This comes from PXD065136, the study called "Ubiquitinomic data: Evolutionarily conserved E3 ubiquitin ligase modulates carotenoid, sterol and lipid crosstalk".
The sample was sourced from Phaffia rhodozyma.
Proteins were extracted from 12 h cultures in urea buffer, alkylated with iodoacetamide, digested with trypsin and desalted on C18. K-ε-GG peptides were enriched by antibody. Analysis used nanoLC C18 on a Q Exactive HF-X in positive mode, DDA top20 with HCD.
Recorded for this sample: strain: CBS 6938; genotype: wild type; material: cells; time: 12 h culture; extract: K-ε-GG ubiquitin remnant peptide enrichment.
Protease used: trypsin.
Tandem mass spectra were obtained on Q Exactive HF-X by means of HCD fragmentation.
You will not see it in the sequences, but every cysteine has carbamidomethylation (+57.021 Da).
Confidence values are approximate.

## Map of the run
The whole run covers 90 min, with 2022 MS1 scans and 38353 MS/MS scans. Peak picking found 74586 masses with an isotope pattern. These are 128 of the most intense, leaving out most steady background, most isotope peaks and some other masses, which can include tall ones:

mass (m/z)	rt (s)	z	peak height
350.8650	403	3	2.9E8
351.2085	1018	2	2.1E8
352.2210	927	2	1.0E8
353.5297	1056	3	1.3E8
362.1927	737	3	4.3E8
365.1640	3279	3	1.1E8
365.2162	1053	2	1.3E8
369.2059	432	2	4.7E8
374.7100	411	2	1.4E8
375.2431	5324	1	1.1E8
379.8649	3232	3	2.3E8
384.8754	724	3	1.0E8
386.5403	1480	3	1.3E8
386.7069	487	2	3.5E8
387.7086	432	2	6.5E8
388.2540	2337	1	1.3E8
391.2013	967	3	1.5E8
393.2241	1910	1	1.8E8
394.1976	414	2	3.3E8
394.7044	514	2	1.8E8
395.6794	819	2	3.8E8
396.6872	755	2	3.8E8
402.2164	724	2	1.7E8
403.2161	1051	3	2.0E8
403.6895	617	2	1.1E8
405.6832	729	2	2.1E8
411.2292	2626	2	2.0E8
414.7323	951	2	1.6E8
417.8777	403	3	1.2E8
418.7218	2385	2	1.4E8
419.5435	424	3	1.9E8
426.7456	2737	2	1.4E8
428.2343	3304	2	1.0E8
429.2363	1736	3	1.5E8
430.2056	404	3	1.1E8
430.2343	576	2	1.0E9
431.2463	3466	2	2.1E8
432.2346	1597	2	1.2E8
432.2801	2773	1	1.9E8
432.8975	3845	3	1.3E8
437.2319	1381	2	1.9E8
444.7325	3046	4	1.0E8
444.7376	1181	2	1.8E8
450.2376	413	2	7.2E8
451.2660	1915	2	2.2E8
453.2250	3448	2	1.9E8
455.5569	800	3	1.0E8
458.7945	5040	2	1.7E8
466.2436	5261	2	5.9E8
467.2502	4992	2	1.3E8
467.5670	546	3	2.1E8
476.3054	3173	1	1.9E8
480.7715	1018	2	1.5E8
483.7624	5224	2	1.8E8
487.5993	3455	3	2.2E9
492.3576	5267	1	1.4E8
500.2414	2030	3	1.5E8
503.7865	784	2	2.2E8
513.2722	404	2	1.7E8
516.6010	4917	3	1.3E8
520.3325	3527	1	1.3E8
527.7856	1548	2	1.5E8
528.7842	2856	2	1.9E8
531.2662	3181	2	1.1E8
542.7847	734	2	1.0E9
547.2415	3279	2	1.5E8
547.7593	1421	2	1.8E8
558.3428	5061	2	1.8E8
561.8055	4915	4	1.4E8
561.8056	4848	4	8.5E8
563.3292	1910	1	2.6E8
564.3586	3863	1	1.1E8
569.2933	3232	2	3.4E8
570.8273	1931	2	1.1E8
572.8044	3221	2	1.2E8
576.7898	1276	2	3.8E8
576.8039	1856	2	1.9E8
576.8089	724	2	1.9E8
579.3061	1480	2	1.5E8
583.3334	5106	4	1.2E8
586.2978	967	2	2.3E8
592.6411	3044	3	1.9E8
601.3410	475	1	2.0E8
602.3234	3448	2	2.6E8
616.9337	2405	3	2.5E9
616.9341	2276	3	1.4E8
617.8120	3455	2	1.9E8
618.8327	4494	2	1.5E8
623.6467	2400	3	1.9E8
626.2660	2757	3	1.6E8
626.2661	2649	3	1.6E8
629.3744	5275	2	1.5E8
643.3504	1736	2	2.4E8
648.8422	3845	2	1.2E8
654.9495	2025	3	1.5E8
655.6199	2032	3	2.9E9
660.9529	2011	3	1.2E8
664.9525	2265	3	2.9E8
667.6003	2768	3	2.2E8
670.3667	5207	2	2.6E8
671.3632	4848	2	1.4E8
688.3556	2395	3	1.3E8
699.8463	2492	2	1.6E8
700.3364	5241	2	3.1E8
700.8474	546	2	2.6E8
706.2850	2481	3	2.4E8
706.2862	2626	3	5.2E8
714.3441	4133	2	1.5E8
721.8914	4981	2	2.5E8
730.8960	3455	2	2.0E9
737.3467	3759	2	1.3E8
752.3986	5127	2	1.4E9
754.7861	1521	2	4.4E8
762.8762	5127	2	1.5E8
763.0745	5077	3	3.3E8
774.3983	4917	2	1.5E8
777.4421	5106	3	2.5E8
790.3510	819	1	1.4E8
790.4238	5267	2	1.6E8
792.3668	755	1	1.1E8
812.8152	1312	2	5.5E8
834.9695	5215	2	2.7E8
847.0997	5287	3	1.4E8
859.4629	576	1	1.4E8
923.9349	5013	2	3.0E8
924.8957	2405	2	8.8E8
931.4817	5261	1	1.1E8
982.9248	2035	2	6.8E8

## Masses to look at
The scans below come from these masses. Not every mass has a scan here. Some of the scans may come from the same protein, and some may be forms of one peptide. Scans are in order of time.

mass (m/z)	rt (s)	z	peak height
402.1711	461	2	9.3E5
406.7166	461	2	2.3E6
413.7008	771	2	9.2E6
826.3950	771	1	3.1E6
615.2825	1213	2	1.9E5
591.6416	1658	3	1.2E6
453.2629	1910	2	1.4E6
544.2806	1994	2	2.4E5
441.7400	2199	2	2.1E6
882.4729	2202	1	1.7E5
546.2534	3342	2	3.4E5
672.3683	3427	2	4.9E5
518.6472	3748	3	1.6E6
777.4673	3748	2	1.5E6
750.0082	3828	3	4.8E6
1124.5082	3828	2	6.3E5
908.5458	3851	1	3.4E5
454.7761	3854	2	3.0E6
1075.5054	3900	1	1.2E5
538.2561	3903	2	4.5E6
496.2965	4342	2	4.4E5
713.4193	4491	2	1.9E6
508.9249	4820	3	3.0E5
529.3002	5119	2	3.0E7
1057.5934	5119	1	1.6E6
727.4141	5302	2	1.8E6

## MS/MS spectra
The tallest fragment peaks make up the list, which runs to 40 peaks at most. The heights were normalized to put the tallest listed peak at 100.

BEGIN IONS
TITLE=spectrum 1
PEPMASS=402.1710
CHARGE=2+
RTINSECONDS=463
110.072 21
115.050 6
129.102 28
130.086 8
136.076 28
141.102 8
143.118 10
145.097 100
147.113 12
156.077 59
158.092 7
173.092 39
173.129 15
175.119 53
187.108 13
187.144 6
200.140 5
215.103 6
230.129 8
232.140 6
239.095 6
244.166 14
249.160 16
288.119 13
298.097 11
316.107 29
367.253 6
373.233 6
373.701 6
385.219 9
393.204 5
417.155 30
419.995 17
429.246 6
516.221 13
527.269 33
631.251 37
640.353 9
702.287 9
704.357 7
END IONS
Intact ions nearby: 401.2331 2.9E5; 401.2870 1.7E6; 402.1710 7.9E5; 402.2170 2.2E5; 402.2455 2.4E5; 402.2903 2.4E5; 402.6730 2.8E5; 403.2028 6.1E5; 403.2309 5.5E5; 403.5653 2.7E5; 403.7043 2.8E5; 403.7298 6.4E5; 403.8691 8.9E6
Ion assignments:
  110.072 imm H
  145.097 a2
  156.077 y1
  173.092 b2
  187.108 int. DV-CO
  215.103 int. DV
  288.119 b3
  298.097 y2-H2O
  316.107 y2
  417.155 y3
  516.221 y4
  631.251 y5
  702.287 y6
First choice: TADVTCH
Assignment confidence: secure
Also possible: none

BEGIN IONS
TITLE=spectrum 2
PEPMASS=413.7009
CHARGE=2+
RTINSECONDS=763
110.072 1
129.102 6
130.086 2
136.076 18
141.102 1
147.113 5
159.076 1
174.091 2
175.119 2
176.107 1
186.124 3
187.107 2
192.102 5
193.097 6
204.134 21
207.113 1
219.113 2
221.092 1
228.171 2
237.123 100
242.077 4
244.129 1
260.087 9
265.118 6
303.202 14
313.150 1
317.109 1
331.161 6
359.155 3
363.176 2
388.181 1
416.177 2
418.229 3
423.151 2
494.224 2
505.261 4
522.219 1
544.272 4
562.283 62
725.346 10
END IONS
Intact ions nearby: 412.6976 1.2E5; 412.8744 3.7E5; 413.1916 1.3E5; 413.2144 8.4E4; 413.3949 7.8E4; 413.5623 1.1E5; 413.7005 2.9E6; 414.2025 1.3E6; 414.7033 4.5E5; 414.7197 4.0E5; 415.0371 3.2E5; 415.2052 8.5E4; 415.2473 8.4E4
Ion assignments:
  129.102 y1-H2O
  130.086 y1-NH3
  136.076 imm Y
  147.113 y1
  186.124 y2-H2O
  187.107 y2-NH3
  193.097 int. YG-CO
  204.134 y2
  221.092 int. YG
  237.123 a2
  242.077 int. GSD-H2O
  244.129 y5-H2O²⁺
  260.087 int. GSD
  265.118 b2
  303.202 y3
  359.155 int. GSDV
  363.176 y7²⁺
  418.229 y4
  423.151 int. YGSD
  505.261 y5
  544.272 y6-H2O
  562.283 y6
  725.346 y7
First choice: TYGSDVGK
Assignment confidence: secure
Also possible: none

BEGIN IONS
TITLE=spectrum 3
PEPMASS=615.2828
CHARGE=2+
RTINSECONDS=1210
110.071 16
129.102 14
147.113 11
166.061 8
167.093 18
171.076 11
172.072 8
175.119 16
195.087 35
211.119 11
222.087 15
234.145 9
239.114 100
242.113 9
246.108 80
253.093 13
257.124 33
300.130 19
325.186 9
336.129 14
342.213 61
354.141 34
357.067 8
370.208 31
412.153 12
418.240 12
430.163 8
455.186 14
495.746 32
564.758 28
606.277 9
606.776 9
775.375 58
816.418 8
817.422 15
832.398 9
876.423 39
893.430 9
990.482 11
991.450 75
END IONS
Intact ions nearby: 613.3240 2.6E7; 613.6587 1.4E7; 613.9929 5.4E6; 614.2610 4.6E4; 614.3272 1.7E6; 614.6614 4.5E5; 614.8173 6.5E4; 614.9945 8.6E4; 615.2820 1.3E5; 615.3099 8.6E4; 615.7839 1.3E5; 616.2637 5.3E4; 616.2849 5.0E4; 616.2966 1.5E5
Ion assignments:
  110.071 imm H
  175.119 y1
  211.119 a2
  239.114 b2
  253.093 int. HD
  336.129 b3-H2O
  354.141 b3
  418.240 y4
  455.186 b4
  564.758 y10²⁺
  606.277 prec-H2O²⁺
  606.776 prec-H2O²⁺ 13C
  775.375 y7
  876.423 y8
  991.450 y9
First choice: THDTPMEVGSR
Assignment confidence: secure
Also possible: none

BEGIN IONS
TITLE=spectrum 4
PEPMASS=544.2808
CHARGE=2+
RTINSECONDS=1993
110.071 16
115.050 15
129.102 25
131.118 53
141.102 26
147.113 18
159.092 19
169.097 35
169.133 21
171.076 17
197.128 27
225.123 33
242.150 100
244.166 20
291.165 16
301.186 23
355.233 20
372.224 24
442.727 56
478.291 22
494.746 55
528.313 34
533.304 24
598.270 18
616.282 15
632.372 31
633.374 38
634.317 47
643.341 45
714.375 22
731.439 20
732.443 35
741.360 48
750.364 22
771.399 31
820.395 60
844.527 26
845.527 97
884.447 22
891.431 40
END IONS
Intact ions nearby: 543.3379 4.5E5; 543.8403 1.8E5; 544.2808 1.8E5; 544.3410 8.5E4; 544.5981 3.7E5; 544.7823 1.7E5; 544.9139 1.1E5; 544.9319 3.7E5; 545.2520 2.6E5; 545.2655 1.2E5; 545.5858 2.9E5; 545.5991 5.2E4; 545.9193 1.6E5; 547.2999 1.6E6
Ion assignments:
  129.102 y1-H2O
  147.113 y1
  159.092 imm W
  169.133 a2
  197.128 b2
  301.186 y3-H2O
  494.746 y10²⁺
  634.317 y7
  820.395 y8
  891.431 y9
First choice: VPAWGSGNATK
Assignment confidence: secure
Also possible: none

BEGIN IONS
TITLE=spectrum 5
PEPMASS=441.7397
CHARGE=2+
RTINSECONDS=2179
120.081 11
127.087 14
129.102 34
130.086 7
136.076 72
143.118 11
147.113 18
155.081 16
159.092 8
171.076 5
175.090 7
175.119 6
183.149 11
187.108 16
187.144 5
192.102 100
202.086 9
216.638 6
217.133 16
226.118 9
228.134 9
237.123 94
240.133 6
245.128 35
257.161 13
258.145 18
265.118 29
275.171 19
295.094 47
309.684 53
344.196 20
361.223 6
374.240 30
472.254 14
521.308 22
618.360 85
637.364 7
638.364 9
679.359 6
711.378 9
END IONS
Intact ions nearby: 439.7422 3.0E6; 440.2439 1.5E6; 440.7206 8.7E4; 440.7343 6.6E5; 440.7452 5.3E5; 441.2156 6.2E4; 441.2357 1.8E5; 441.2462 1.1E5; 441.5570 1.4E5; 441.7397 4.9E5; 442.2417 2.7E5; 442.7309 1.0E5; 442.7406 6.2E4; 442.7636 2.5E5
Ion assignments:
  120.081 imm F
  129.102 y1-H2O
  130.086 y1-NH3
  136.076 imm Y
  147.113 y1
  217.133 int. PF-CO
  228.134 int. VQ
  237.123 a2
  245.128 int. PF
  257.161 y2-H2O
  258.145 y2-NH3
  265.118 b2
  275.171 y2
  309.684 y5²⁺
  344.196 int. PFV
  374.240 y3
  472.254 int. PFVQ
  521.308 y4
  618.360 y5
First choice: YTPFVQK
Assignment confidence: secure
Also possible: none

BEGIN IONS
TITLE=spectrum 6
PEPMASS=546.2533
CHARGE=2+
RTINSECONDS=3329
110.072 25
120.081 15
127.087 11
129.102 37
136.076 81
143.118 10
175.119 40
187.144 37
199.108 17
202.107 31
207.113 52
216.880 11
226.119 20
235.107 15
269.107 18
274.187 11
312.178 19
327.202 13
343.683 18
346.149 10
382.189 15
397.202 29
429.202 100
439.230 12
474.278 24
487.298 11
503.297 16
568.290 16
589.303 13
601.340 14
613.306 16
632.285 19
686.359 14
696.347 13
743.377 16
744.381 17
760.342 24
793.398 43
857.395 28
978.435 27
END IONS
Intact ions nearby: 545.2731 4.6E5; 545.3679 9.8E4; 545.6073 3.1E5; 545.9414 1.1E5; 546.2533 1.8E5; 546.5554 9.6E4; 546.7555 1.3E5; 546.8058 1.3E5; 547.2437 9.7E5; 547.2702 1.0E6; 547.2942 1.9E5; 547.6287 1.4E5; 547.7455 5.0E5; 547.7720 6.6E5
Ion assignments:
  120.081 imm F
  136.076 imm Y
  175.119 y1
  207.113 a2
  235.107 b2
  397.202 y6-CH4SO²⁺
  429.202 y6²⁺
  568.290 y4-CH4SO
  632.285 y4
  696.347 y5-CH4SO
  760.342 y5
  793.398 y6-CH4SO
  857.395 y6
First choice: YAPQM(ox)YFR
Assignment confidence: secure
Also possible: none

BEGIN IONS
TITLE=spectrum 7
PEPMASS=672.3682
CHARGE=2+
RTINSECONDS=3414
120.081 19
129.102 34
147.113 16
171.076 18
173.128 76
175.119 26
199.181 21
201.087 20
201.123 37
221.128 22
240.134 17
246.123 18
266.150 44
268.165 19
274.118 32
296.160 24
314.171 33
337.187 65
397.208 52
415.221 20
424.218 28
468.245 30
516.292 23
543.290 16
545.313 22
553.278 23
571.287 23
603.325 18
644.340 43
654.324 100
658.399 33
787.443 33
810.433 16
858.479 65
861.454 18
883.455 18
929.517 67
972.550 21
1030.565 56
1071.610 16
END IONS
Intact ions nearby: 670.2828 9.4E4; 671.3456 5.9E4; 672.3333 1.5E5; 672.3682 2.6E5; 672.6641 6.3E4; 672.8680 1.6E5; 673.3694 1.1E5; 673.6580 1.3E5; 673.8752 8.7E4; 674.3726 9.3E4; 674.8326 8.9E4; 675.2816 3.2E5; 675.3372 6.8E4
Ion assignments:
  175.119 y1
  201.087 b2
  296.160 b3-H2O
  314.171 b3
  397.208 b4-H2O
  415.221 b4
  468.245 b5-H2O
  545.313 y3
  658.399 y4
  787.443 y5
  858.479 y6
  929.517 y7
  1030.565 y8
First choice: (ac)-ASLTAAELQK(gg)R
Assignment confidence: secure
Also possible: none

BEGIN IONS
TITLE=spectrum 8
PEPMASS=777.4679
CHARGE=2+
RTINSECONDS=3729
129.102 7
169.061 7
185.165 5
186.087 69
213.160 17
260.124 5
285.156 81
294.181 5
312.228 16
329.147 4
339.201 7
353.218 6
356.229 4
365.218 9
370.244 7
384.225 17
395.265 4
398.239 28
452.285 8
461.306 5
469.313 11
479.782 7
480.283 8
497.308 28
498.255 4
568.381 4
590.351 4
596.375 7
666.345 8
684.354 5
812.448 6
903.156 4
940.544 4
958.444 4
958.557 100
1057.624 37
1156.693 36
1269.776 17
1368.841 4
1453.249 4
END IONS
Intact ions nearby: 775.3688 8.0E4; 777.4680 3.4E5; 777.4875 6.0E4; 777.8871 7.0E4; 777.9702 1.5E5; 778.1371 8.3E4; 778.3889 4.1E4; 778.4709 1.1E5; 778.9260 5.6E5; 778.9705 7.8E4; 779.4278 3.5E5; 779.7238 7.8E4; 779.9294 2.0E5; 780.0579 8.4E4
Ion assignments:
  129.102 y1-H2O
  169.061 b2-NH3
  185.165 int. VI-CO
  186.087 b2
  213.160 int. VI
  285.156 b3
  312.228 int. VIV
  353.218 int. VVPG
  370.244 a4
  398.239 b4
  461.306 y4
  469.313 a5
  479.782 y9²⁺
  480.283 b5-NH3
  497.308 b5
  498.255 int. PGTIE
  568.381 a6
  590.351 y5
  596.375 b6
  940.544 y9-H2O
  958.557 y9
  1057.624 y10
  1156.693 y11
  1269.776 y12
  1368.841 y13
First choice: GQVIVVPGTIESVKK
Assignment confidence: secure
Also possible: none

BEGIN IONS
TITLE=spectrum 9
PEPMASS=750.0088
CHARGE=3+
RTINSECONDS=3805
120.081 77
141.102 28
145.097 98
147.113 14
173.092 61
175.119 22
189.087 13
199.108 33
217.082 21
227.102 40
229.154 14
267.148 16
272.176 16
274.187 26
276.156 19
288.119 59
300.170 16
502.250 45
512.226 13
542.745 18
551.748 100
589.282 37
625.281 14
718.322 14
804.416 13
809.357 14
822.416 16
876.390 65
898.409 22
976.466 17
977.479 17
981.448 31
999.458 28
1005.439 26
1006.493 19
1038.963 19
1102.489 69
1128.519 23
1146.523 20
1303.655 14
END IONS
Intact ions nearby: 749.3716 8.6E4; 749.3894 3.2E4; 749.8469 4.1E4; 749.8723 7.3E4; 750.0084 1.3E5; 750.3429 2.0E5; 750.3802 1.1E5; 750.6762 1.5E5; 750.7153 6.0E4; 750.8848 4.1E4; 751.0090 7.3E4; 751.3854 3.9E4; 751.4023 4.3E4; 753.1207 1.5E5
Ion assignments:
  120.081 imm F
  145.097 a2
  147.113 y1
  173.092 b2
  189.087 int. ES-CO
  199.108 int. PE-CO
  217.082 int. ES
  227.102 int. PE
  276.156 y2
  288.119 b3
  502.250 y4
  512.226 int. TCHL
  542.745 y10-H2O²⁺
  551.748 y10²⁺
  589.282 y5
  625.281 y11²⁺
  718.322 y6
  876.390 y8
  898.409 b8
  981.448 b9-H2O
  999.458 b9
  1005.439 y9
  1102.489 y10
  1128.519 b10-H2O
  1146.523 b10
First choice: TADVTCHLTFPEGTESPEEK
Assignment confidence: secure
Also possible: none

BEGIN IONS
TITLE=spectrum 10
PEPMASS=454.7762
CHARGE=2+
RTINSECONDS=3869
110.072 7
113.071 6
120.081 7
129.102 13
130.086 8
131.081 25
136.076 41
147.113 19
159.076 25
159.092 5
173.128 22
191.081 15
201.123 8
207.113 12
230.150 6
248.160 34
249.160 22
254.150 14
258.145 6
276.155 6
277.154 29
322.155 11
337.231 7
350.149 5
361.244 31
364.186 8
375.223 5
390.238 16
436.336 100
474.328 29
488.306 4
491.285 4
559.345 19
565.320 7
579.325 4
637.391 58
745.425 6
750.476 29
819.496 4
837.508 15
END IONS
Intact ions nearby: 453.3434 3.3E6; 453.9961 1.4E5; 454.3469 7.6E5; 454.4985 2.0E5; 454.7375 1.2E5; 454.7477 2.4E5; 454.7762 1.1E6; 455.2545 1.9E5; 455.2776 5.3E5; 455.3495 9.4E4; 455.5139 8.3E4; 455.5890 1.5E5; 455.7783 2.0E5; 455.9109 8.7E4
Ion assignments:
  129.102 y1-H2O
  130.086 y1-NH3
  131.081 a2
  136.076 imm Y
  147.113 y1
  159.076 b2
  173.128 int. SL-CO
  201.123 int. SL
  230.150 y2-H2O
  248.160 y2
  249.160 int. LY-CO
  254.150 b3-H2O
  277.154 int. LY
  361.244 y3
  364.186 int. SLY
  390.238 int. LYI
  474.328 y4
  491.285 int. YILT
  637.391 y5
  750.476 y6
  819.496 y7-H2O
  837.508 y7
First choice: ASLYILTK
Assignment confidence: secure
Also possible: none
Probable co-eluting peptide: YWALVEK/2 at m/z 454.75, with y2 276.155, b2 350.149, y3 375.223, y4 488.306, y5 559.345, y6 745.425

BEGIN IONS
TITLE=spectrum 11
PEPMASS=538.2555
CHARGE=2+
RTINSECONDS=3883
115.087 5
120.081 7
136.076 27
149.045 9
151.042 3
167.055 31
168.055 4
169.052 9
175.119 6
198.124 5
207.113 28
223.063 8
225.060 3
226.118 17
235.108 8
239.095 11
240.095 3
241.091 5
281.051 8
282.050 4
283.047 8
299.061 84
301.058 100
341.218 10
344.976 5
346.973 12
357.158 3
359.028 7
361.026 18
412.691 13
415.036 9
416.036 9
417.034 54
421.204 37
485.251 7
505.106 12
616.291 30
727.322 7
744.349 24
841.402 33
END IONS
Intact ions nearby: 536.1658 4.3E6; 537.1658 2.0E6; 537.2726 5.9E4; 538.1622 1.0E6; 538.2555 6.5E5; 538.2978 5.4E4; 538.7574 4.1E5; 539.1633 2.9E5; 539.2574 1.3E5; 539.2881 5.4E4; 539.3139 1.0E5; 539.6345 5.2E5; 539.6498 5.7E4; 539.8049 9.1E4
Against scan 6, this peptide measures about 16.00 Da lighter. Shared peaks include that scan's b2 and y1. Shifted by that mass, divided by the ion's charge: scan 6's y4 to 616.291, y5 to 744.349, y6 to 841.402, y6²⁺ to 421.204.
Ion assignments:
  120.081 imm F
  136.076 imm Y
  175.119 y1
  207.113 a2
  235.108 b2
  357.158 int. PQM
  412.691 y6-NH3²⁺
  421.204 y6²⁺
  485.251 y3
  616.291 y4
  727.322 y5-NH3
  744.349 y5
  841.402 y6
First choice: YAPQMYFR
Assignment confidence: secure
Also possible: none

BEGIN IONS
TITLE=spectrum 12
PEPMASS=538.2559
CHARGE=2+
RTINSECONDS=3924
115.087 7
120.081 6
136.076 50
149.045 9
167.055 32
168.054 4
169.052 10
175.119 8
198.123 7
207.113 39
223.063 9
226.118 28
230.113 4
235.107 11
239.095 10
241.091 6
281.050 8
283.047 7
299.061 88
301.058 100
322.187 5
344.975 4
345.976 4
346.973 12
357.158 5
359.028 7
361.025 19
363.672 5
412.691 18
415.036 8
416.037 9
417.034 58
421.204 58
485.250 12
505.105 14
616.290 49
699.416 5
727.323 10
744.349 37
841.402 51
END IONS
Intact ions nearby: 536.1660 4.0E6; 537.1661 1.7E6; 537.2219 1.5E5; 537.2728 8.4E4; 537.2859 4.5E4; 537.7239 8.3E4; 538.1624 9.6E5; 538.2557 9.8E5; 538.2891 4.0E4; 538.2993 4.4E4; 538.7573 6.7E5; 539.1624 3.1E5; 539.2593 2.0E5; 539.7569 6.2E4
Same precursor as scan 11. Recurring here: that scan's b2, y1, y3, y4, y5, y6 and y6²⁺.
Ion assignments:
  120.081 imm F
  136.076 imm Y
  175.119 y1
  198.123 int. PQ-CO
  207.113 a2
  226.118 int. PQ
  235.107 b2
  322.187 y2
  357.158 int. PQM
  412.691 y6-NH3²⁺
  421.204 y6²⁺
  485.250 y3
  616.290 y4
  727.323 y5-NH3
  744.349 y5
  841.402 y6
First choice: YAPQMYFR
Assignment confidence: secure
Also possible: none

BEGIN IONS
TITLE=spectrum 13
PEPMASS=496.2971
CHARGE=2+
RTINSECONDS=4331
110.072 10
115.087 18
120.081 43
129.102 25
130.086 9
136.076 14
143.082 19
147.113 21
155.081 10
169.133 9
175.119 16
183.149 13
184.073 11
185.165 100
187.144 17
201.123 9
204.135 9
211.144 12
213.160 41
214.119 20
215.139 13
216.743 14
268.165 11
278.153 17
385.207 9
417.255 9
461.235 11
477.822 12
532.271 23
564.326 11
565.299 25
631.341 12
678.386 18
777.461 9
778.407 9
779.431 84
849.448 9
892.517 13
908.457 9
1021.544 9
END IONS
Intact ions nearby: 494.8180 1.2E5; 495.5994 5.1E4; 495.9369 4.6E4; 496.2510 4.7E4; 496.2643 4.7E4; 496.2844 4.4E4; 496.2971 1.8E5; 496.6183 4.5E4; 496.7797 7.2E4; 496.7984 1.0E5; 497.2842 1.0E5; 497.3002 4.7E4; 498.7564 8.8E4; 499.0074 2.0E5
Ion assignments:
  129.102 y1-H2O
  130.086 y1-NH3
  147.113 y1
  185.165 a2
  187.144 int. LT-CO
  201.123 int. LS
  213.160 b2
  215.139 int. LT
  278.153 y2
  565.299 y5
  678.386 y6
  779.431 y7
  892.517 y8
First choice: VLTLSTVMK
Assignment confidence: secure
Also possible: none

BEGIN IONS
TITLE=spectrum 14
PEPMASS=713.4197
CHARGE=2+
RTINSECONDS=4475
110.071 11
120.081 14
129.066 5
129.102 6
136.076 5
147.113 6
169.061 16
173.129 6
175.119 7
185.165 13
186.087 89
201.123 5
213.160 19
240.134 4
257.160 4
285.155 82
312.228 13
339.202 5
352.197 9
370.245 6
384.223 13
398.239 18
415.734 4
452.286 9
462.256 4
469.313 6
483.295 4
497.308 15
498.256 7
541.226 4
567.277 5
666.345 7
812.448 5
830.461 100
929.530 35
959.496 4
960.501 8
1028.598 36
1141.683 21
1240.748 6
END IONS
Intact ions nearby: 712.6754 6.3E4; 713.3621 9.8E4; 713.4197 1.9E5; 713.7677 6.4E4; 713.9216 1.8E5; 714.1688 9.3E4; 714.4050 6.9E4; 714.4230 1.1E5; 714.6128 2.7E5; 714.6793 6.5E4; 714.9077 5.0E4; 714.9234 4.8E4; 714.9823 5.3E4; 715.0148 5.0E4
Compared with scan 8, this peptide measures about 128.10 Da lighter. The peaks in common include that scan's b2, b3, b4 and b5. Shifted by that mass, divided by the ion's charge: scan 8's y5 to 462.256 (y4 here), y9 to 830.461 (y8 here), y9²⁺ to 415.734 (y8²⁺ here), y10 to 929.530 (y9 here), y11 to 1028.598 (y10 here).
Ion assignments:
  129.102 y1-H2O
  147.113 y1
  169.061 b2-NH3
  185.165 int. VI-CO
  186.087 b2
  213.160 int. VI
  257.160 a3
  285.155 b3
  312.228 int. VIV
  370.245 a4
  398.239 b4
  415.734 y8²⁺
  462.256 y4
  469.313 a5
  497.308 b5
  498.256 int. PGTIE
  812.448 y8-H2O
  830.461 y8
  929.530 y9
  1028.598 y10
  1141.683 y11
  1240.748 y12
First choice: GQVIVVPGTIESVK
Assignment confidence: secure
Also possible: none

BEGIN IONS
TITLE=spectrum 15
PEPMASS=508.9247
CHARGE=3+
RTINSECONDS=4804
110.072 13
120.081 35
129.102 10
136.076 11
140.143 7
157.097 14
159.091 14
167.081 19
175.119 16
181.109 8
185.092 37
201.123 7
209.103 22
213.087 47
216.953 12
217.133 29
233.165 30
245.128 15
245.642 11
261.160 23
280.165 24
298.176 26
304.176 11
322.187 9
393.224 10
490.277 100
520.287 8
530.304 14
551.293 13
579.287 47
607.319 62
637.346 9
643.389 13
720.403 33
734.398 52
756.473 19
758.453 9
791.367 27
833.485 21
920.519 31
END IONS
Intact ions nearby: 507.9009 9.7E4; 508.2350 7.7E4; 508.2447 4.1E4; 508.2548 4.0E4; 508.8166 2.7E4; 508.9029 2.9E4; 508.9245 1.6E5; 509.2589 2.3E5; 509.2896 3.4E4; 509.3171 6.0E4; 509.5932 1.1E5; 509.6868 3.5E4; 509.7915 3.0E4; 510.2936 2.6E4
Ion assignments:
  110.072 imm H
  120.081 imm F
  175.119 y1
  181.109 a2
  185.092 int. PD-CO
  209.103 b2
  213.087 int. PD
  217.133 int. PF-CO
  245.128 int. PF
  245.642 y4²⁺
  304.176 b3-H2O
  322.187 b3
  393.224 y3
  490.277 y4
  551.293 a6
  579.287 b6
  637.346 y5
  734.398 y6
  791.367 b8
First choice: HALEGAPDPFPAFR
Assignment confidence: secure
Also possible: none

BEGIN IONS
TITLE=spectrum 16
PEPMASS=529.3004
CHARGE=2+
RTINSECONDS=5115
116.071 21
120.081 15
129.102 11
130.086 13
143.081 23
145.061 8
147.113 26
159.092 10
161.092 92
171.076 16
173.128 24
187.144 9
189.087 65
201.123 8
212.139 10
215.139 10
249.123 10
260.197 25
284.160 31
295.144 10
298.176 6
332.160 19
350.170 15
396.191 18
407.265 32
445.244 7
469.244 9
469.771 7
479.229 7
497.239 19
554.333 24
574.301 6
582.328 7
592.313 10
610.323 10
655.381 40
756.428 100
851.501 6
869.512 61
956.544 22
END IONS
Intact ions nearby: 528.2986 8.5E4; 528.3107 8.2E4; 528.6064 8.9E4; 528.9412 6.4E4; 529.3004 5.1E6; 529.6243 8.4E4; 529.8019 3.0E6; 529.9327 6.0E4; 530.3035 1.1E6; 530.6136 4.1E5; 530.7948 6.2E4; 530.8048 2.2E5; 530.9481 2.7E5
Ion assignments:
  120.081 imm F
  129.102 y1-H2O
  130.086 y1-NH3
  147.113 y1
  161.092 a2
  171.076 b2-H2O
  173.128 int. SL-CO
  187.144 int. LT-CO
  189.087 b2
  201.123 int. SL
  215.139 int. LT
  249.123 int. TF
  260.197 y2
  284.160 b3-H2O
  295.144 int. FF
  332.160 int. TTF-H2O
  350.170 int. TTF
  396.191 int. TFF
  407.265 y3
  469.771 y8-H2O²⁺
  497.239 int. TTFF
  554.333 y4
  655.381 y5
  756.428 y6
  851.501 y7-H2O
  869.512 y7
  956.544 y8
First choice: TSLTTFFIK
Assignment confidence: secure
Also possible: none

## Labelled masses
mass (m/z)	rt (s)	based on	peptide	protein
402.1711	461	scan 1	TADVTCH	Elongation factor Tu (A0A0F7SMP1)
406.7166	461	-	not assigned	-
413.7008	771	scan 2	TYGSDVGK	Vigilin (A0A0F7SKU2)
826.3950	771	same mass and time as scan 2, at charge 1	TYGSDVGK	Vigilin (A0A0F7SKU2)
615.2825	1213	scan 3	THDTPMEVGSR	Elongation factor Tu (A0A0F7SMP1)
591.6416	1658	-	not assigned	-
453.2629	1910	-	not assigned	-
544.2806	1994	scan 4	VPAWGSGNATK	Vigilin (A0A0F7SKU2)
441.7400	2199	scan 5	YTPFVQK	Elongation factor Tu (A0A0F7SMP1)
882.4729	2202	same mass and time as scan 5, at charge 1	YTPFVQK	Elongation factor Tu (A0A0F7SMP1)
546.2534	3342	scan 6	YAPQM(ox)YFR	Elongation factor Tu (A0A0F7SMP1)
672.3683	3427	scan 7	(ac)-ASLTAAELQK(gg)R	Vigilin (A0A0F7SKU2)
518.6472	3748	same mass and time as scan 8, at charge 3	GQVIVVPGTIESVKK	Elongation factor Tu (A0A0F7SMP1)
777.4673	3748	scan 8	GQVIVVPGTIESVKK	Elongation factor Tu (A0A0F7SMP1)
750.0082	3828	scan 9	TADVTCHLTFPEGTESPEEK	Elongation factor Tu (A0A0F7SMP1)
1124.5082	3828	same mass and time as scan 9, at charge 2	TADVTCHLTFPEGTESPEEK	Elongation factor Tu (A0A0F7SMP1)
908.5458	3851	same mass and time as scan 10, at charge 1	ASLYILTK	Elongation factor Tu (A0A0F7SMP1)
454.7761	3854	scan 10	ASLYILTK	Elongation factor Tu (A0A0F7SMP1)
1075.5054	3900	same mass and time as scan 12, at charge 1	YAPQMYFR	Elongation factor Tu (A0A0F7SMP1)
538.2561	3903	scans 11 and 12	YAPQMYFR	Elongation factor Tu (A0A0F7SMP1)
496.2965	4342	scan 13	VLTLSTVMK	Vigilin (A0A0F7SKU2)
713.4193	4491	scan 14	GQVIVVPGTIESVK	Elongation factor Tu (A0A0F7SMP1)
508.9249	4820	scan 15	HALEGAPDPFPAFR	Vigilin (A0A0F7SKU2)
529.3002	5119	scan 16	TSLTTFFIK	Vigilin (A0A0F7SKU2)
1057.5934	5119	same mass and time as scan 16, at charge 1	TSLTTFFIK	Vigilin (A0A0F7SKU2)
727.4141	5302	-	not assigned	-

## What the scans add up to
- Scans 1, 3, 5, 6, 8, 9, 10, 11, 12 and 14: 8 peptides of Elongation factor Tu (A0A0F7SMP1, Phaffia rhodozyma). These scans cover residues 362-376, 379-386, 392-426 and 441-451 of its 482 residues.
- Scans 2, 4, 7, 13, 15 and 16: 6 peptides of Vigilin (A0A0F7SKU2, Phaffia rhodozyma). These scans cover residues 2-26, 69-79, 108-116, 134-142 and 288-295 of its 1324 residues.